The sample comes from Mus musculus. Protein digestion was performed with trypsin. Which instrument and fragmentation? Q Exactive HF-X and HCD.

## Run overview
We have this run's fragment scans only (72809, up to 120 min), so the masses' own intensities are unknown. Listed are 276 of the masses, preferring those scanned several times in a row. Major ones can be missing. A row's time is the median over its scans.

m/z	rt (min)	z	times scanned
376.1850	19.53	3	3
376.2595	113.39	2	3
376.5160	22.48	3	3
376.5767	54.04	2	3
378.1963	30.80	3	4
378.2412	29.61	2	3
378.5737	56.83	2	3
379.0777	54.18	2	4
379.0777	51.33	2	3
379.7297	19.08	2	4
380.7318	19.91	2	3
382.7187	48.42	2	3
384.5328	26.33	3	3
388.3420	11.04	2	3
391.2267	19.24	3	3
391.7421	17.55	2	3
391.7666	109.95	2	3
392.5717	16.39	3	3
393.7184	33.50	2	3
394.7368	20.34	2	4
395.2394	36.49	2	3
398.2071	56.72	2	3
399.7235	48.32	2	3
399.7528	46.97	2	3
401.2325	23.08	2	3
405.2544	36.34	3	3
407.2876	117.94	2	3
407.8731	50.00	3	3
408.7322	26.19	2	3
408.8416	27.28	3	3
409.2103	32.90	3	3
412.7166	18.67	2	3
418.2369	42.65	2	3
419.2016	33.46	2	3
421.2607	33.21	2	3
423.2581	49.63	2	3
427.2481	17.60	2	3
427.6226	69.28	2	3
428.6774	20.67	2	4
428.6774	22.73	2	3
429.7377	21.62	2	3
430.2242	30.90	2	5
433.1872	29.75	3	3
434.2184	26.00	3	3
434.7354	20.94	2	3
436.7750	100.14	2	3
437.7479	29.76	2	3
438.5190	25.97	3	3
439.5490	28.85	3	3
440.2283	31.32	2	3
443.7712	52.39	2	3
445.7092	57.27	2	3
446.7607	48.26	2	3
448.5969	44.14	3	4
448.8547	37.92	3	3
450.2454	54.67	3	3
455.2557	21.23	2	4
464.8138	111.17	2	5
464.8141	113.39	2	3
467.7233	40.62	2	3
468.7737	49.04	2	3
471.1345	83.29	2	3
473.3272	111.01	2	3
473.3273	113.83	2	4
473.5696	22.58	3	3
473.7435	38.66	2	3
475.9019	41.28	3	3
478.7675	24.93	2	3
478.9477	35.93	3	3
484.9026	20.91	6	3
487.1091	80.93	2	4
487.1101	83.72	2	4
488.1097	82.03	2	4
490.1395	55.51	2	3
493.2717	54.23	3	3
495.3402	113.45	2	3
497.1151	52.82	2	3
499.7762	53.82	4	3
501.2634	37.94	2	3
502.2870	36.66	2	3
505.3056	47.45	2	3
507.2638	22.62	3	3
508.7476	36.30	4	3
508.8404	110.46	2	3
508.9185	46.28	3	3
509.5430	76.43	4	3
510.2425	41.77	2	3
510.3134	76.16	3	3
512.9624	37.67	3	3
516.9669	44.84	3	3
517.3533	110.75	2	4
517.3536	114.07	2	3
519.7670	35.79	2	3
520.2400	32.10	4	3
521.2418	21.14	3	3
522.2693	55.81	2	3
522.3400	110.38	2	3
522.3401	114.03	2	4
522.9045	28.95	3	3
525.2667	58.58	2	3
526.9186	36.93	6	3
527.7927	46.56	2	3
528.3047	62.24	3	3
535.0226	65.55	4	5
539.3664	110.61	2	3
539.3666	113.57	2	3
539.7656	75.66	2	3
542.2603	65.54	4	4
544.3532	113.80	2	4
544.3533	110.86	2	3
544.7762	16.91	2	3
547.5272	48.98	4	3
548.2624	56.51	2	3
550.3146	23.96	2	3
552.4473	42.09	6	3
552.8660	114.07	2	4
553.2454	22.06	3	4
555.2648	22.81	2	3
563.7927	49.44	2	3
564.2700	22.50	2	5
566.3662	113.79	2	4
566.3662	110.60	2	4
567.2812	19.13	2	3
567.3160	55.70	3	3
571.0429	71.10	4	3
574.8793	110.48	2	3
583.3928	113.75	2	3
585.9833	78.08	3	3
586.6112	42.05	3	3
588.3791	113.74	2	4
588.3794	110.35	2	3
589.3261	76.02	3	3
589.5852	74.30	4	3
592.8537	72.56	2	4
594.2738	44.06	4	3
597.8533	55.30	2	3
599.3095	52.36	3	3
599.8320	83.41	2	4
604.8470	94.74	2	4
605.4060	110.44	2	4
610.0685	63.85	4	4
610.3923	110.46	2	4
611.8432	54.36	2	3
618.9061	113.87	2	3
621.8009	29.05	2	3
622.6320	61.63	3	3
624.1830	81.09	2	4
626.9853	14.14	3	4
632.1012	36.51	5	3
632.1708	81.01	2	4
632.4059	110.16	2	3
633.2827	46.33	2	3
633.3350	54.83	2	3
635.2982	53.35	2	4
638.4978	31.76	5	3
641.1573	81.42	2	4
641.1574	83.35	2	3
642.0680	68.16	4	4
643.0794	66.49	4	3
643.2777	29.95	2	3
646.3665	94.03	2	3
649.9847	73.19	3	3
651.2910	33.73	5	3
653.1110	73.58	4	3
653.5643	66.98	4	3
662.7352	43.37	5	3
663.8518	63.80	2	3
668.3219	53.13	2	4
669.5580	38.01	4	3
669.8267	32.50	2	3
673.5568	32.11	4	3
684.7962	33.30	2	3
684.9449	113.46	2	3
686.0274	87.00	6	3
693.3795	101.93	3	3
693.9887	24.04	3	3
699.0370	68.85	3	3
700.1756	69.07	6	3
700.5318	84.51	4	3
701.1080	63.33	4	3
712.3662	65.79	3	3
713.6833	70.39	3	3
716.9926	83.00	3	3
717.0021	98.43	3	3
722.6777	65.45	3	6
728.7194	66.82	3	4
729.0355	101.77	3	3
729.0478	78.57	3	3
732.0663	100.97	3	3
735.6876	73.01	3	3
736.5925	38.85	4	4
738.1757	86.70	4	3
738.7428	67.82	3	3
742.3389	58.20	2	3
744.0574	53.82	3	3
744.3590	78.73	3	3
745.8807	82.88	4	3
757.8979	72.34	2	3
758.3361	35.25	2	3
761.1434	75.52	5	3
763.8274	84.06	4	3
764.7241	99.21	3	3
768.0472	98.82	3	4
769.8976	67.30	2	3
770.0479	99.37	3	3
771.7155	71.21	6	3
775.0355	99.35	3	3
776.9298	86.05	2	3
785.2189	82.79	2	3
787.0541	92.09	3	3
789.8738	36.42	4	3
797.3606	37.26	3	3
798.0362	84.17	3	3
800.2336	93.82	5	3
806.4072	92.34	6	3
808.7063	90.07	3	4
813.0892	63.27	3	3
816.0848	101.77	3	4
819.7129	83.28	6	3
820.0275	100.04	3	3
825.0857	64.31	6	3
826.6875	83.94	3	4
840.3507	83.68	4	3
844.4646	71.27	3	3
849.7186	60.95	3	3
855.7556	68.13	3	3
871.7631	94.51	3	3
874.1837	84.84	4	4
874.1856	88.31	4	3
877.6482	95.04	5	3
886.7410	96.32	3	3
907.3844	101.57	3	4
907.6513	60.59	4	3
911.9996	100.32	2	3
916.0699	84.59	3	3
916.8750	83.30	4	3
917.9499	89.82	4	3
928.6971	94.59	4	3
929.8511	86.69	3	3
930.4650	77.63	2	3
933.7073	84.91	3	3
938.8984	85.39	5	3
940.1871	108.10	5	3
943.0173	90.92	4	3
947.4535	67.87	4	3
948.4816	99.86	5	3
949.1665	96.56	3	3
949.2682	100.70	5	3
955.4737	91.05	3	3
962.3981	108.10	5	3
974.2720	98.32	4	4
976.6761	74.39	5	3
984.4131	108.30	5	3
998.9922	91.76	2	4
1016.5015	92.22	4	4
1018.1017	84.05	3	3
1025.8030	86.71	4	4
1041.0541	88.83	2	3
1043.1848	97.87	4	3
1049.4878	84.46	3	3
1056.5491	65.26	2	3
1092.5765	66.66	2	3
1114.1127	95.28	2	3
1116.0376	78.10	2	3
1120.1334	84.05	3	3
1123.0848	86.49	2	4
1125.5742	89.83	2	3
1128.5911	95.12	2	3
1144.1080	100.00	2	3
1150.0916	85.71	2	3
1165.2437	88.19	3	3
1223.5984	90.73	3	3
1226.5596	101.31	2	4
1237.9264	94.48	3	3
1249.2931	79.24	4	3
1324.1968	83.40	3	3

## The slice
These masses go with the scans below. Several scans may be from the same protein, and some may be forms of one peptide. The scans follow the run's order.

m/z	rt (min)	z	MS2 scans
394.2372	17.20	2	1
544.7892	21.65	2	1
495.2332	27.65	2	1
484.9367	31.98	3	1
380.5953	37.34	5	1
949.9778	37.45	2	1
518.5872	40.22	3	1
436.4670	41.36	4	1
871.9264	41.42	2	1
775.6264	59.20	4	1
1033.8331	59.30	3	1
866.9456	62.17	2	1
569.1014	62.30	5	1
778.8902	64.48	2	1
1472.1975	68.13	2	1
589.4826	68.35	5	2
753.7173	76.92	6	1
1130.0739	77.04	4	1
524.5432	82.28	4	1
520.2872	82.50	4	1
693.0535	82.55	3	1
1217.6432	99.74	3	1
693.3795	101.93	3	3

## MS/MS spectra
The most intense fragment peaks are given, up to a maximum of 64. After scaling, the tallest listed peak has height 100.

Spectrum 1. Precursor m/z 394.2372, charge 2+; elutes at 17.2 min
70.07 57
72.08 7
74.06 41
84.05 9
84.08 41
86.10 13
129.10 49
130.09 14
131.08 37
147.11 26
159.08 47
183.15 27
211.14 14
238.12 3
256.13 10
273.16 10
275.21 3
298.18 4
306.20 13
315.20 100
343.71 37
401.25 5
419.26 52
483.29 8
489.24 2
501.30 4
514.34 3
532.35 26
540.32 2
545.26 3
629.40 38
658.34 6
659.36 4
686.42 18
Best candidate: TGPLSGKK
Posterior probability: 0.99
Next best: none in contention
Protein: Probable ATP-dependent RNA helicase DDX5 (Ddx5, Q61656)
Explained peaks:
147.11  y1
275.21  y2
419.26  y4
532.35  y5
629.40  y6
315.20  y6^2
686.42  y7
343.71  y7^2
159.08  b2
256.13  b3
129.10  y1-18
130.09  y1-17
401.25  y4-18
514.34  y5-18
306.20  y6-18^2
238.12  b3-18
74.06  a1
131.08  a2
183.15  int PL-28
211.14  int PL
273.16  int SGK
298.18  int PLS
483.29  int PLSGK
70.07  imm. P
84.08  imm. K-17
86.10  imm. L/I

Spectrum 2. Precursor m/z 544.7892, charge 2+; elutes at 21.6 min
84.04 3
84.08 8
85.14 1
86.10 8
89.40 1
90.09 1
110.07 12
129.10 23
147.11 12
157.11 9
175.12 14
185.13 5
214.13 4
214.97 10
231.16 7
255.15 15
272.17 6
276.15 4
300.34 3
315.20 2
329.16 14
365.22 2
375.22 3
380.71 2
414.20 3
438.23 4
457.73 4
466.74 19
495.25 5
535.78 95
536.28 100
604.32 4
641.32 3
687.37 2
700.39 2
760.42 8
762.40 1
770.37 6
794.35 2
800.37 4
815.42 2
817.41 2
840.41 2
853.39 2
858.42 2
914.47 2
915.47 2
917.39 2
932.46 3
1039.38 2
Best candidate: GRDRGFGAPR
Posterior probability: 0.99
Next best: none in contention
Protein: Probable ATP-dependent RNA helicase DDX5 (Ddx5, Q61656)
Explained peaks:
175.12  y1
272.17  y2
604.32  y6
760.42  y7
380.71  y7^2
438.23  y8^2
214.13  b2
329.16  b3
817.41  b8
914.47  b9
457.73  b9^2
157.11  y1-18
255.15  y2-17
858.42  y8-17
800.37  b8-17
535.78  precursor-18^2
536.28  precursor-17^2

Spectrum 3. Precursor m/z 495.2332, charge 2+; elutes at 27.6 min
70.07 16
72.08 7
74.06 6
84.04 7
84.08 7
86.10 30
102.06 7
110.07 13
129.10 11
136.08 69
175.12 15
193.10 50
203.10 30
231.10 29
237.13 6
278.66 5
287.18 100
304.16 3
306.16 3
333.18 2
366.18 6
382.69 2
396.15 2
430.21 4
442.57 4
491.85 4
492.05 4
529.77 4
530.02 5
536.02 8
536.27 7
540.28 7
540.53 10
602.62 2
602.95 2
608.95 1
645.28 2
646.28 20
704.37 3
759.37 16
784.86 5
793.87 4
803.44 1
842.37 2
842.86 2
Best candidate: TEISEMNR[Label:13C(6)15N(4)]
Posterior probability: 0.45
Next best: none in contention
Explained peaks:
430.21  y3
646.28  y5
759.37  y6
231.10  b2
74.06  a1
203.10  a2
84.04  imm. E-18
86.10  imm. L/I
102.06  imm. E

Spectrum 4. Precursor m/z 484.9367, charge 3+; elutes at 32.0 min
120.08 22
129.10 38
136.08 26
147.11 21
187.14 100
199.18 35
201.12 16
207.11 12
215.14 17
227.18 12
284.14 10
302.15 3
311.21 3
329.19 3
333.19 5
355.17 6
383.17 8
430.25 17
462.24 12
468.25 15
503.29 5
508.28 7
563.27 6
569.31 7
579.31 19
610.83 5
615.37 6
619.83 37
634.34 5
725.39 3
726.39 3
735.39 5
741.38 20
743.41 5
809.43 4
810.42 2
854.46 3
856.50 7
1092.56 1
Best candidate: TLTSGHLQGKPWK
Posterior probability: 0.99
Next best: none in contention
Protein: Centrosomal protein of 41 kDa (Cep41, Q99NF3)
Explained peaks:
147.11  y1
333.19  y2
430.25  y3
615.37  y5
856.50  y7
569.31  y10^2
215.14  b2
129.10  y1-18
207.11  y3-17^2
726.39  y6-17
610.83  y11-18^2
187.14  a2
284.14  int PW
383.17  int TSGH

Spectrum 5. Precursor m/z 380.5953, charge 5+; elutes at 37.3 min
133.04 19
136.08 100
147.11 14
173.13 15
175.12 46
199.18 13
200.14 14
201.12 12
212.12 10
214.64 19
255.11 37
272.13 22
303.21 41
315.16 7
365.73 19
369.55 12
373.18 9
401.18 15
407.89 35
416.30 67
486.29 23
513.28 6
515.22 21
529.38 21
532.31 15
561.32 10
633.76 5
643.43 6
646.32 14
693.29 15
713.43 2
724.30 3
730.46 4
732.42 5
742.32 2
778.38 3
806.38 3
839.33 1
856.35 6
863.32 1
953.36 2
Best candidate: DRENYDRGYSNLLKR
Posterior probability: 0.99
Next best: none in contention
Protein: Probable ATP-dependent RNA helicase DDX5 (Ddx5, Q61656)
Explained peaks:
175.12  y1
303.21  y2
416.30  y3
529.38  y4
643.43  y5
730.46  y6
365.73  y6^2
369.55  y9^3
407.89  y10^3
272.13  b2
401.18  b3
515.22  b4
200.14  y3-17^2
713.43  y6-17
255.11  b2-17
373.18  a3
136.08  imm. Y

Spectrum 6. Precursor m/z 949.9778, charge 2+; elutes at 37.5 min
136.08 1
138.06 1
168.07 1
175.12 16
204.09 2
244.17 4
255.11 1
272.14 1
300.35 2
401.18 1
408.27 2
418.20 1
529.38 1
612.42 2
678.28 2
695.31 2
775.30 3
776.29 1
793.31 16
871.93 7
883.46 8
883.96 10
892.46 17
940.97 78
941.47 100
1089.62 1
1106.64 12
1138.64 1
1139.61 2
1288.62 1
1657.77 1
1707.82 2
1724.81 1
The same neutral mass as scan 5, in a different charge state and at about the same time. Recurring here: scan 5's b2, b3, y1 and y4.
Best candidate: DRENYDRGYSNLLKR
Posterior probability: 0.99
Next best: none in contention
Protein: Probable ATP-dependent RNA helicase DDX5 (Ddx5, Q61656)
Explained peaks:
175.12  y1
529.38  y4
1106.64  y9
892.46  y14^2
272.14  b2
401.18  b3
678.28  b5
793.31  b6
1089.62  y9-17
883.46  y14-18^2
255.11  b2-17
775.30  b6-18
776.29  b6-17
1707.82  b14-17
940.97  precursor-18^2
941.47  precursor-17^2
136.08  imm. Y
883.96  y14-18^2 M+1

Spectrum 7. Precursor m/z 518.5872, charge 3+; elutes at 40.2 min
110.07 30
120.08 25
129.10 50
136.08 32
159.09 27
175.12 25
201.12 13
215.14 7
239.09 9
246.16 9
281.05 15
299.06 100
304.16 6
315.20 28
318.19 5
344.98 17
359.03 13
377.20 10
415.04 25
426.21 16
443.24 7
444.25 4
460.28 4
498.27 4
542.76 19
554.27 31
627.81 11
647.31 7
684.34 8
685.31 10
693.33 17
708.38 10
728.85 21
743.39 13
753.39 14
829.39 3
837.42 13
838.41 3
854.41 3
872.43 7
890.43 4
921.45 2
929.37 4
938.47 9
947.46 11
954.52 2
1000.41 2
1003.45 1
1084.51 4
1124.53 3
Best candidate: PAMGIHGDKSQQER
Posterior probability: 0.99
Next best: none in contention
Protein: Probable ATP-dependent RNA helicase DDX5 (Ddx5, Q61656)
Explained peaks:
175.12  y1
304.16  y2
647.31  y5
890.43  y7
947.46  y8
1084.51  y9
542.76  y9^2
627.81  y11^2
693.33  y12^2
728.85  y13^2
110.07  imm. H

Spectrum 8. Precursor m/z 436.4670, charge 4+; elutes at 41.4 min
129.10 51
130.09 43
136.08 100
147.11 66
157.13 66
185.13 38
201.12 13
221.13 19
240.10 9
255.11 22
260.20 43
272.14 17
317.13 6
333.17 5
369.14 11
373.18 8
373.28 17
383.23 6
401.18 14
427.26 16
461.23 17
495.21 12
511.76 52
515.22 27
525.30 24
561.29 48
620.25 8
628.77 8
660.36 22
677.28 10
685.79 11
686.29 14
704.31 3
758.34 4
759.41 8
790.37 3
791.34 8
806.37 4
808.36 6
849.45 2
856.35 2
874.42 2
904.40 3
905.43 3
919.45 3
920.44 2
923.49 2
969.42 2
Against scan 5, the neutral mass is about 156.10 Da lighter. Recurring here: that scan's b2, b3 and b4. Shifted by that mass: scan 5's y2 to 147.11 (y1 here), y3 to 260.20 (y2 here), y4 to 373.28 (y3 here).
Best candidate: DRENYDRGYSNLLK
Posterior probability: 0.99
Next best: none in contention
Protein: Probable ATP-dependent RNA helicase DDX5 (Ddx5, Q61656)
Explained peaks:
147.11  y1
260.20  y2
373.28  y3
272.14  b2
401.18  b3
515.22  b4
628.77  b10^2
685.79  b11^2
129.10  y1-18
130.09  y1-17
255.11  b2-17
495.21  b8-17^2
620.25  b10-17^2
677.28  b11-17^2
373.18  a3
136.08  imm. Y
686.29  b11^2 M+1

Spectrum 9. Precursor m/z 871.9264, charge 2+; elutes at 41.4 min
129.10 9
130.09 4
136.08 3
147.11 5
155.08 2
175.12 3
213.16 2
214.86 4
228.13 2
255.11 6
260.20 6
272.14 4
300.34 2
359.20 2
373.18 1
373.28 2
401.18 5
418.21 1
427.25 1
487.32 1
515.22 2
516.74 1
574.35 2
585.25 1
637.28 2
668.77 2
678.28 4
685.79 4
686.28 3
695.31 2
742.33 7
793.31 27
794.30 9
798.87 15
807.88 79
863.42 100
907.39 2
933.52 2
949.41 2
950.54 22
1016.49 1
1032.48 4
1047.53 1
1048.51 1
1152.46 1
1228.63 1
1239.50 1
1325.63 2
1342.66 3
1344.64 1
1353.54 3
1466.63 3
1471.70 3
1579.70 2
The same neutral mass as scan 8, at another charge and at about the same time. Recurring here: scan 8's b2, b3, b4, b11^2, y1, y2 and y3.
Best candidate: DRENYDRGYSNLLK
Posterior probability: 0.99
Next best: none in contention
Protein: Probable ATP-dependent RNA helicase DDX5 (Ddx5, Q61656)
Explained peaks:
147.11  y1
260.20  y2
373.28  y3
487.32  y4
574.35  y5
950.54  y8
1228.63  y10
1342.66  y11
1471.70  y12
272.14  b2
401.18  b3
515.22  b4
678.28  b5
793.31  b6
949.41  b7
585.25  b9^2
685.79  b11^2
742.33  b12^2
798.87  b13^2
129.10  y1-18
130.09  y1-17
933.52  y8-17
1325.63  y11-17
255.11  b2-17
1152.46  b9-17
1239.50  b10-17
1353.54  b11-17
1466.63  b12-17
1579.70  b13-17
373.18  a3
863.42  precursor-17^2
228.13  int NL
136.08  imm. Y

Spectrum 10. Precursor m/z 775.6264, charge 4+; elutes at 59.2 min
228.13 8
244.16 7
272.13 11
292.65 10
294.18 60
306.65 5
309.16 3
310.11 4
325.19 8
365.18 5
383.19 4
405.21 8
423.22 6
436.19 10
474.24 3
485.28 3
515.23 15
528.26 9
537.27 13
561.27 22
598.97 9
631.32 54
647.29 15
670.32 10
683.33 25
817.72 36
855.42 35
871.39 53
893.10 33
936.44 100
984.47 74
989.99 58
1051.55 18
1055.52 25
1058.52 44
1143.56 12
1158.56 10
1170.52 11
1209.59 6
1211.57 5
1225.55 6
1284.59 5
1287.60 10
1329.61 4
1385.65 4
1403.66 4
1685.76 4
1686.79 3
Best candidate: RDGWPAMGIHGDKSQQERDWVLNEFK
Posterior probability: 0.99
Next best: none in contention
Protein: Probable ATP-dependent RNA helicase DDX5 (Ddx5, Q61656)
Explained peaks:
294.18  y2
423.22  y3
537.27  y4
989.99  y16^2
1058.52  y17^2
1143.56  y19^2
272.13  b2
515.23  b4
306.65  b5^2
683.33  b6
871.39  b8
436.19  b8^2
984.47  b9
561.27  b10^2
647.29  b12^2
893.10  b23^3
1403.66  b24^2
405.21  y3-18
228.13  int LN
310.11  int HGD

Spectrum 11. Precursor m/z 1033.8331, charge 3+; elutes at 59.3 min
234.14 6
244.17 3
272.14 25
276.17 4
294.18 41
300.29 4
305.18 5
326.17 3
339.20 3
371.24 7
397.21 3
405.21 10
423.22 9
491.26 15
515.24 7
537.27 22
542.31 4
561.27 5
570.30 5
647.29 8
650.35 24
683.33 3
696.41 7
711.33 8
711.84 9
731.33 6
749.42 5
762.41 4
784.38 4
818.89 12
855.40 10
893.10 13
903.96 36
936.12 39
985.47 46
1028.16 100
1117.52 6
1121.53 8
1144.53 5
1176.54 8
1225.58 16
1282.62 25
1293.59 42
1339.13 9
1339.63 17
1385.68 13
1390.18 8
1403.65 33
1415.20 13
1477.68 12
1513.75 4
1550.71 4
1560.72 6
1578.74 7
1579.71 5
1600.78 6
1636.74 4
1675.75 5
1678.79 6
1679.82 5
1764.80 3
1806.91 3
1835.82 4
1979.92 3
Same neutral mass as scan 10, in a different charge state and at about the same time. The peaks in common include scan 10's b4, b6, b10^2, b12^2, b24^2, y2, y3 and y4.
Best candidate: RDGWPAMGIHGDKSQQERDWVLNEFK
Posterior probability: 0.99
Next best: none in contention
Protein: Probable ATP-dependent RNA helicase DDX5 (Ddx5, Q61656)
Explained peaks:
294.18  y2
423.22  y3
537.27  y4
650.35  y5
749.42  y6
1806.91  y14
903.96  y14^2
272.14  b2
515.24  b4
683.33  b6
1121.53  b10
561.27  b10^2
1293.59  b12
647.29  b12^2
711.33  b13^2
1636.74  b15
818.89  b15^2
1764.80  b16
1225.58  b21^2
1339.13  b23^2
1403.65  b24^2
276.17  y2-18
405.21  y3-18
1028.16  precursor-17^3
1339.63  b23^2 M+1

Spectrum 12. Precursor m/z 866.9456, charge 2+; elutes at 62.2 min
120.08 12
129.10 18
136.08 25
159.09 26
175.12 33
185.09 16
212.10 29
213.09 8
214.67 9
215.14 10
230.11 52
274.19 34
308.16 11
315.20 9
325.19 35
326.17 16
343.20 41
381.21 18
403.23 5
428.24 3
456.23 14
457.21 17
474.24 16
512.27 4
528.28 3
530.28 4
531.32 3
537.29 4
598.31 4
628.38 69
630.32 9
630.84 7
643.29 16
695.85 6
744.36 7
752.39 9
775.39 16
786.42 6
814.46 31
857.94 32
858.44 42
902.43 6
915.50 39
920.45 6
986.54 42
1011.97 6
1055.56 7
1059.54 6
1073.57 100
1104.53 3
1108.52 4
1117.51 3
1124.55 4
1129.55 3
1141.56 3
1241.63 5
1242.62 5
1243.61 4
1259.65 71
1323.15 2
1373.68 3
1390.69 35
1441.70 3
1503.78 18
Best candidate: QTLMWSATWPKEVR
Posterior probability: 0.99
Next best: none in contention
Protein: Probable ATP-dependent RNA helicase DDX5 (Ddx5, Q61656) (or a close relative)
Explained peaks:
175.12  y1
274.19  y2
403.23  y3
531.32  y4
628.38  y5
814.46  y6
915.50  y7
986.54  y8
1073.57  y9
537.29  y9^2
1259.65  y10
1390.69  y11
695.85  y11^2
1503.78  y12
752.39  y12^2
230.11  b2
343.20  b3
474.24  b4
1055.56  y9-18
528.28  y9-18^2
1242.62  y10-17
1373.68  y11-17
212.10  b2-18
213.09  b2-17
325.19  b3-18
326.17  b3-17
456.23  b4-18
457.21  b4-17
643.29  b5-17
1441.70  b12-18
315.20  a3
857.94  precursor-18^2
858.44  precursor-17^2
215.14  int TL
159.09  imm. W

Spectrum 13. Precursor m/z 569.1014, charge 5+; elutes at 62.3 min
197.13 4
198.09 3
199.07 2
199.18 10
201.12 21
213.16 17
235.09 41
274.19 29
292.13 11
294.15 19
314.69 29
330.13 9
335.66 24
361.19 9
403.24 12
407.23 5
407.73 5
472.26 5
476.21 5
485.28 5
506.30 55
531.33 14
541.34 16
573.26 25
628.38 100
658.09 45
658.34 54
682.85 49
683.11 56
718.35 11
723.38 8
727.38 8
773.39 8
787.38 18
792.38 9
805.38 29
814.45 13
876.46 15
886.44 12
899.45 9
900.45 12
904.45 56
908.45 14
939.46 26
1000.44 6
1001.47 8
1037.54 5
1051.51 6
Compared with scan 12, the neutral mass is about 1108.59 Da heavier. Shared peaks include scan 12's y2, y4, y5 and y6.
Best candidate: IVDQIRPDRQTLM[Oxidation]WSATWPKEVR
Posterior probability: 0.90
Next best: none in contention
Protein: Probable ATP-dependent RNA helicase DDX5 (Ddx5, Q61656) (or a close relative)
Explained peaks:
274.19  y2
531.33  y4
628.38  y5
314.69  y5^2
814.45  y6
407.73  y6^2
213.16  b2
876.46  b14-17^2

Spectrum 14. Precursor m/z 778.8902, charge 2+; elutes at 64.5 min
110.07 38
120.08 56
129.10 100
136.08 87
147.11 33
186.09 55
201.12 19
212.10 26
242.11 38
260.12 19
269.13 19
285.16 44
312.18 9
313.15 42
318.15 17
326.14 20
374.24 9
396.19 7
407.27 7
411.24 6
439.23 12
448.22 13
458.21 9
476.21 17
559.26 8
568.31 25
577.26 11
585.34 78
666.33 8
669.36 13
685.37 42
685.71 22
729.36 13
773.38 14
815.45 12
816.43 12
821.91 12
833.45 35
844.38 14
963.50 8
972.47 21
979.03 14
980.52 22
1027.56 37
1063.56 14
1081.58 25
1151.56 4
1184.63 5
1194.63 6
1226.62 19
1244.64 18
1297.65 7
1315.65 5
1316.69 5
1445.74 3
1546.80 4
Best candidate: TGTAYT[Dehydrated]FFTPNNIK
Posterior probability: 0.60
Next best: T[Dehydrated]GTAYTFFTPNNIK (0.05)
Protein: Probable ATP-dependent RNA helicase DDX5 (Ddx5, Q61656), if the peptide is right
Explained peaks (best match):
147.11  y1
374.24  y3
585.34  y5
833.45  y7
980.52  y8
1063.56  y9
1226.62  y10
1297.65  y11
260.12  b3
577.26  b6
129.10  y1-18
568.31  y5-17
669.36  y6-17
815.45  y7-18
816.43  y7-17
963.50  y8-17
242.11  b3-18
313.15  b4-18
476.21  b5-18
212.10  int PN
318.15  int AYT[Dehydrated]
326.14  int PNN
396.19  int FFT
439.23  int PNNI
120.08  imm. F
136.08  imm. Y

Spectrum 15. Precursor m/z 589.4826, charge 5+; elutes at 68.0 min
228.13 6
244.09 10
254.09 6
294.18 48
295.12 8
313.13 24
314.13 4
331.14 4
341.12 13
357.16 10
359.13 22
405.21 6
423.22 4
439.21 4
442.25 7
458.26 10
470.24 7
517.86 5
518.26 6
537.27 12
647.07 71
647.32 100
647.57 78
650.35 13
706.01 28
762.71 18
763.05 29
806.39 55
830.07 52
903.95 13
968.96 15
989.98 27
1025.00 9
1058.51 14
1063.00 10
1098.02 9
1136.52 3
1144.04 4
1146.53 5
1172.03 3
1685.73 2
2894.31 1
Compared with scan 10, the neutral mass is about 156.10 Da lighter. The peaks in common include that scan's y2, y3, y4, y16^2 and y17^2. Shifted by that mass: scan 10's b4 to 359.13 (b3 here).
Best candidate: DGWPAMGIHGDKSQQERDWVLNEFK
Posterior probability: 0.90
Next best: none in contention
Protein: Probable ATP-dependent RNA helicase DDX5 (Ddx5, Q61656)
Explained peaks:
294.18  y2
423.22  y3
537.27  y4
650.35  y5
903.95  y14^2
989.98  y16^2
1058.51  y17^2
706.01  y17^3
762.71  y19^3
806.39  y20^3
830.07  y21^3
517.86  y22^5
359.13  b3
405.21  y3-18
341.12  b3-18
331.14  a3
228.13  int LN
244.09  int NE
357.16  int PAMG
439.21  int MGIH
470.24  int PAMGI
763.05  y19^3 M+1

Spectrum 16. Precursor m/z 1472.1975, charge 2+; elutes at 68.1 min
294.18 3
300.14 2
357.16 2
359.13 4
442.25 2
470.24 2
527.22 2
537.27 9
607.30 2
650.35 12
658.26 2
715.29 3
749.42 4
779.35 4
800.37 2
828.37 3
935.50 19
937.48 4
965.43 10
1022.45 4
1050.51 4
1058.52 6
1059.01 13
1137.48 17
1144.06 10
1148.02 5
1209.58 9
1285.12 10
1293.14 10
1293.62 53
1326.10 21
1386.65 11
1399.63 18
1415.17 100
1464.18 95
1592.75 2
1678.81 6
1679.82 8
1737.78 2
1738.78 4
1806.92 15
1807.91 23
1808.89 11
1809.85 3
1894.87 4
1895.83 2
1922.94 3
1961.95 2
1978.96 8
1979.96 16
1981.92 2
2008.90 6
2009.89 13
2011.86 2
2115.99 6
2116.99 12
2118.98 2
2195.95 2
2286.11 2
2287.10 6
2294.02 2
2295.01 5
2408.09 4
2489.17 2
The same neutral mass as scan 15, in a different charge state and at about the same time. Shared peaks include scan 15's b3, y2, y4, y5 and y17^2.
Best candidate: DGWPAMGIHGDKSQQERDWVLNEFK
Posterior probability: 0.99
Next best: none in contention
Protein: Probable ATP-dependent RNA helicase DDX5 (Ddx5, Q61656)
Explained peaks:
294.18  y2
537.27  y4
650.35  y5
749.42  y6
935.50  y7
1050.51  y8
1678.81  y13
1806.92  y14
1978.96  y16
2115.99  y17
1058.52  y17^2
2286.11  y19
1293.14  y22^2
359.13  b3
527.22  b5
658.26  b6
715.29  b7
828.37  b8
965.43  b9
1022.45  b10
1137.48  b11
1737.78  b16
2008.90  b18
2294.02  b20
1961.95  y16-17
300.14  int PAM
357.16  int PAMG
470.24  int PAMGI
607.30  int PAMGIH
1059.01  y17^2 M+1
1679.82  y13 M+1
1738.78  b16 M+1
1979.96  y16 M+1
2009.89  b18 M+1
2116.99  y17 M+1
2287.10  y19 M+1
2295.01  b20 M+1

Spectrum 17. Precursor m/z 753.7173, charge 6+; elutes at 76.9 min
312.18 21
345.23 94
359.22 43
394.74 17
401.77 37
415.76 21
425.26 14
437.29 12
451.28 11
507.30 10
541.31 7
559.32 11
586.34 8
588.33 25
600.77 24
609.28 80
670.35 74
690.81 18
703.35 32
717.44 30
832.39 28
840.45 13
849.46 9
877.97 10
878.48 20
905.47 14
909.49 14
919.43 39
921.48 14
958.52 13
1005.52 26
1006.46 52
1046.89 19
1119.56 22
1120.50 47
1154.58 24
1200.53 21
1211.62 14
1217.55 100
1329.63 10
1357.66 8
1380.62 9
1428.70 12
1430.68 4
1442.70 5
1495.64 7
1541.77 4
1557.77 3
Best candidate: HGKAPILIATDVASRGLDVEDVKFVINYDYPNSSEDYIHR
Posterior probability: 0.90
Next best: none in contention
Protein: Probable ATP-dependent RNA helicase DDX5 (Ddx5, Q61656)
Explained peaks:
312.18  y2
425.26  y3
588.33  y4
703.35  y5
832.39  y6
919.43  y7
1006.46  y8
1120.50  y9
1217.55  y10
609.28  y10^2
1380.62  y11
690.81  y11^2
1495.64  y12
717.44  b7
359.22  b7^2
415.76  b8^2
451.28  b9^2
559.32  b11^2
1200.53  y10-17
600.77  y10-17^2
586.34  b6-18

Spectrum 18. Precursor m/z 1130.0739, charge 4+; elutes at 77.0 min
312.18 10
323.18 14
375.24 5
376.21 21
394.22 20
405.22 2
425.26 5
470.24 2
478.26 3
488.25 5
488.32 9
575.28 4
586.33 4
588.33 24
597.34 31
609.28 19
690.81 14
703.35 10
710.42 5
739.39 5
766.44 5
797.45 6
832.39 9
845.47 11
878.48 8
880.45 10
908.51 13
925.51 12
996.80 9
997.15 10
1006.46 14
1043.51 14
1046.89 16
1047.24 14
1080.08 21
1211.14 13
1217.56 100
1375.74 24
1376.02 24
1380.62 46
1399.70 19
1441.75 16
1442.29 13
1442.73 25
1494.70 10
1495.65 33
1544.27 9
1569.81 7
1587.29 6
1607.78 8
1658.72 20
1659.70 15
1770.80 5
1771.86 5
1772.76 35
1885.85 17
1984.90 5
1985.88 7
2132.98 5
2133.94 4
Same neutral mass as scan 17, in a different charge state and at about the same time. The peaks in common include scan 17's y5, y6, y8, y10, y10^2, y11, y11^2 and y12.
Best candidate: HGKAPILIATDVASRGLDVEDVKFVINYDYPNSSEDYIHR
Posterior probability: 0.90
Next best: none in contention
Protein: Probable ATP-dependent RNA helicase DDX5 (Ddx5, Q61656)
Explained peaks:
312.18  y2
425.26  y3
588.33  y4
703.35  y5
832.39  y6
1006.46  y8
1217.56  y10
609.28  y10^2
1380.62  y11
690.81  y11^2
1495.65  y12
1658.72  y13
1772.76  y14
1885.85  y15
1984.90  y16
1441.75  y38^3
323.18  b3
394.22  b4
908.51  b18^2
1080.08  b21^2
376.21  b4-18
375.24  int VKF
488.32  int KFVI

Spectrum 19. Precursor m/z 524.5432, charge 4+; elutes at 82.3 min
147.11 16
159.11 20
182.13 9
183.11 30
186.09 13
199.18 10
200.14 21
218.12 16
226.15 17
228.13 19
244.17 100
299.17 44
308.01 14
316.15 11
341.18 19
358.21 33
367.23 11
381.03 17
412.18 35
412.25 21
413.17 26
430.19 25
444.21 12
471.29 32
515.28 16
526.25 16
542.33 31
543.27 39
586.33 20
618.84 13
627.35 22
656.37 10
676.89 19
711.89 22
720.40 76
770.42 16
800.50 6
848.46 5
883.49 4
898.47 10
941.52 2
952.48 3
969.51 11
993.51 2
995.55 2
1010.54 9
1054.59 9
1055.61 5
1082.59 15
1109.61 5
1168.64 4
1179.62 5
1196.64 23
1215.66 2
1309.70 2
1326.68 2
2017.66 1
Best candidate: QVSDLISVLREANQAINPK
Posterior probability: 0.99
Next best: none in contention
Protein: Probable ATP-dependent RNA helicase DDX5 (Ddx5, Q61656)
Explained peaks:
147.11  y1
244.17  y2
358.21  y3
471.29  y4
542.33  y5
627.35  y11^2
676.89  y12^2
720.40  y13^2
228.13  b2
430.19  b4
543.27  b5
226.15  y2-18
341.18  y3-17
618.84  y11-17^2
711.89  y13-17^2
412.18  b4-18
413.17  b4-17
526.25  b5-17
200.14  a2
515.28  a5
186.09  int AN
299.17  int AIN
316.15  int SDL

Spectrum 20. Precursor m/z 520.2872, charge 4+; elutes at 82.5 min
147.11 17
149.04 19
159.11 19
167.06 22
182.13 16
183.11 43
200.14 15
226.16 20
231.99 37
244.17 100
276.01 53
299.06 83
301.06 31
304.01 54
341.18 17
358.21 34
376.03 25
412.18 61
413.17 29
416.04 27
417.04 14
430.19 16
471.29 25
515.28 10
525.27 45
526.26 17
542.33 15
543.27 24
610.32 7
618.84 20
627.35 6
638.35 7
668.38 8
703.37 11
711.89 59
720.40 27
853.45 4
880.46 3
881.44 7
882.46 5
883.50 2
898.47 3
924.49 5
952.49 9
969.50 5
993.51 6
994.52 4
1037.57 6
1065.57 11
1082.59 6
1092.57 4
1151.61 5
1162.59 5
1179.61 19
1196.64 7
Relative to scan 19, this peptide measures about 17.02 Da lighter. Shared peaks include that scan's y1, y2, y3, y4, y5, y11^2 and y13^2. Moved by the same mass: scan 19's b4 to 413.17.
Best candidate: [Gln->pyro-Glu]-QVSDLISVLREANQAINPK
Posterior probability: 0.90
Next best: none in contention
Protein: Probable ATP-dependent RNA helicase DDX5 (Ddx5, Q61656)
Explained peaks:
147.11  y1
244.17  y2
358.21  y3
471.29  y4
542.33  y5
627.35  y11^2
720.40  y13^2
413.17  b4
226.16  y2-18
341.18  y3-17
618.84  y11-17^2
668.38  y12-17^2
711.89  y13-17^2
183.11  a2

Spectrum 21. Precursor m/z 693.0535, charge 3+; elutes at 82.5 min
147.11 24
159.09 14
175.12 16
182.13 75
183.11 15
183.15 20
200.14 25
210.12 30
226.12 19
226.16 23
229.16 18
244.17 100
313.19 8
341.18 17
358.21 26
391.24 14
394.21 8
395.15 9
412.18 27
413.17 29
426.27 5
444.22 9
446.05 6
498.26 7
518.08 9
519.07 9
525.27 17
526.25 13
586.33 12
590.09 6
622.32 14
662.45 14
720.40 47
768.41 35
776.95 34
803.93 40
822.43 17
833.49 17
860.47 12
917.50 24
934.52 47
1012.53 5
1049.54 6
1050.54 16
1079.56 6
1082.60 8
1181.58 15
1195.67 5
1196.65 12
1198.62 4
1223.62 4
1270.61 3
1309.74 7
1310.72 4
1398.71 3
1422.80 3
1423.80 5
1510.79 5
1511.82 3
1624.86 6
Best candidate: unassigned

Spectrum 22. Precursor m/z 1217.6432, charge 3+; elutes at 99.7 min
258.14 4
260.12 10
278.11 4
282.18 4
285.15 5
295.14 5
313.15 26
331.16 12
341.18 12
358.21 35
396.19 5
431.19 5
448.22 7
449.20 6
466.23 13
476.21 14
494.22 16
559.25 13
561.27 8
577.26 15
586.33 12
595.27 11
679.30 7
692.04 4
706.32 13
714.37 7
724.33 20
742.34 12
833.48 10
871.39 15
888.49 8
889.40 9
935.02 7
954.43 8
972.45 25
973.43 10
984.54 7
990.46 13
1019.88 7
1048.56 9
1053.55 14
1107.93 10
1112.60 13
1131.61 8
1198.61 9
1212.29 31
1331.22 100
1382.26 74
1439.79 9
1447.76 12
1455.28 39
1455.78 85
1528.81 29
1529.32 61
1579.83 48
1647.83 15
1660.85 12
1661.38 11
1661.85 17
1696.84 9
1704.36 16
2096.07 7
Best candidate: TGTAYTFFTPNNIKQVSDLISVLREANQAINPK
Posterior probability: 0.90
Next best: none in contention
Protein: Probable ATP-dependent RNA helicase DDX5 (Ddx5, Q61656)
Explained peaks:
358.21  y3
1439.79  y13
833.48  y15^2
1331.22  y24^2
1455.28  y26^2
1528.81  y27^2
260.12  b3
331.16  b4
494.22  b5
595.27  b6
742.34  b7
889.40  b8
990.46  b9
1704.36  b31^2
341.18  y3-17
313.15  b4-18
476.21  b5-18
577.26  b6-18
724.33  b7-18
871.39  b8-18
972.45  b9-18
466.23  a5
396.19  int TFF
559.25  int YTFF
1455.78  y26^2 M+1
1529.32  y27^2 M+1

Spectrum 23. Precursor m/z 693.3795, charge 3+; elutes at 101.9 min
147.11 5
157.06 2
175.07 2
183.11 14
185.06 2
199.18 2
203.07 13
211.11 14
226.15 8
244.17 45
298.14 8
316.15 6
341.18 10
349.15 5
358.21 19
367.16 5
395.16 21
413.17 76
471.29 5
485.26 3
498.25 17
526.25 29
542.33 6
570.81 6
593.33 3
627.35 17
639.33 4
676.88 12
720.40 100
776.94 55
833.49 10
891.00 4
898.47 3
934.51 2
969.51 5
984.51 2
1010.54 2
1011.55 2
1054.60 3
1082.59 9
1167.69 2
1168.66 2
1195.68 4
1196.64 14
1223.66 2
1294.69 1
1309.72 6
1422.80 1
Same neutral mass as scan 20, at another charge, but 19 min later. Recurring here: scan 20's b4, y1, y2, y3, y4, y5, y11^2 and y13^2.
Best candidate: [Gln->pyro-Glu]-QVSDLISVLREANQAINPK
Posterior probability: 0.99
Next best: none in contention
Protein: Probable ATP-dependent RNA helicase DDX5 (Ddx5, Q61656)
Explained peaks:
147.11  y1
244.17  y2
358.21  y3
471.29  y4
542.33  y5
984.51  y9
570.81  y10^2
627.35  y11^2
676.88  y12^2
720.40  y13^2
776.94  y14^2
833.49  y15^2
891.00  y16^2
934.51  y17^2
211.11  b2
298.14  b3
413.17  b4
526.25  b5
639.33  b6
1223.66  b11
1294.69  b12
226.15  y2-18
341.18  y3-17
395.16  b4-18
183.11  a2
498.25  a5
175.07  int SD-28
185.06  int SD-18
203.07  int SD
316.15  int SDL

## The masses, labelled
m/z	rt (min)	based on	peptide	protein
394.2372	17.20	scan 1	TGPLSGKK	Ddx5
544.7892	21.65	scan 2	GRDRGFGAPR	Ddx5
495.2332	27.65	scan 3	TEISEMNR[Label:13C(6)15N(4)] (only a guess)	-
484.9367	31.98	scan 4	TLTSGHLQGKPWK	Cep41
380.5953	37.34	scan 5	DRENYDRGYSNLLKR	Ddx5
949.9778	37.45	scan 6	DRENYDRGYSNLLKR	Ddx5
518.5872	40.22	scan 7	PAMGIHGDKSQQER	Ddx5
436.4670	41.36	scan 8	DRENYDRGYSNLLK	Ddx5
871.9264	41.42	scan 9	DRENYDRGYSNLLK	Ddx5
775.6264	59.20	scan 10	RDGWPAMGIHGDKSQQERDWVLNEFK	Ddx5
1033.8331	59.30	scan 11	RDGWPAMGIHGDKSQQERDWVLNEFK	Ddx5
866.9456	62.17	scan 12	QTLMWSATWPKEVR	Ddx5 (or a close relative)
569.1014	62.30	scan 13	IVDQIRPDRQTLM[Oxidation]WSATWPKEVR	Ddx5 (or a close relative)
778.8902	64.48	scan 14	TGTAYT[Dehydrated]FFTPNNIK (uncertain)	Ddx5, if the peptide is right
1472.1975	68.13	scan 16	DGWPAMGIHGDKSQQERDWVLNEFK	Ddx5
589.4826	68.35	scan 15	DGWPAMGIHGDKSQQERDWVLNEFK	Ddx5
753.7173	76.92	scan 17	HGKAPILIATDVASRGLDVEDVKFVINYDYPNSSEDYIHR	Ddx5
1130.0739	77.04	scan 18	HGKAPILIATDVASRGLDVEDVKFVINYDYPNSSEDYIHR	Ddx5
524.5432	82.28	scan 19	QVSDLISVLREANQAINPK	Ddx5
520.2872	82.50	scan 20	[Gln->pyro-Glu]-QVSDLISVLREANQAINPK	Ddx5
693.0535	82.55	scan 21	no label	-
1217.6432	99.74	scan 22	TGTAYTFFTPNNIKQVSDLISVLREANQAINPK	Ddx5
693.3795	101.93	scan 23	[Gln->pyro-Glu]-QVSDLISVLREANQAINPK	Ddx5

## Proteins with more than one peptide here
- Scans 1, 2, 5, 6, 7, 8, 9, 10, 11, 12, 13, 15, 16, 17, 18, 19, 20, 22 and 23: 12 peptides of Probable ATP-dependent RNA helicase DDX5 (Ddx5, Q61656). These scans cover residues 11-20, 26-33, 265-287, 363-428, 438-470 and 510-524 of its 614 residues. 2 of the peptides could also come from a close relative. Scan 14 may belong here too.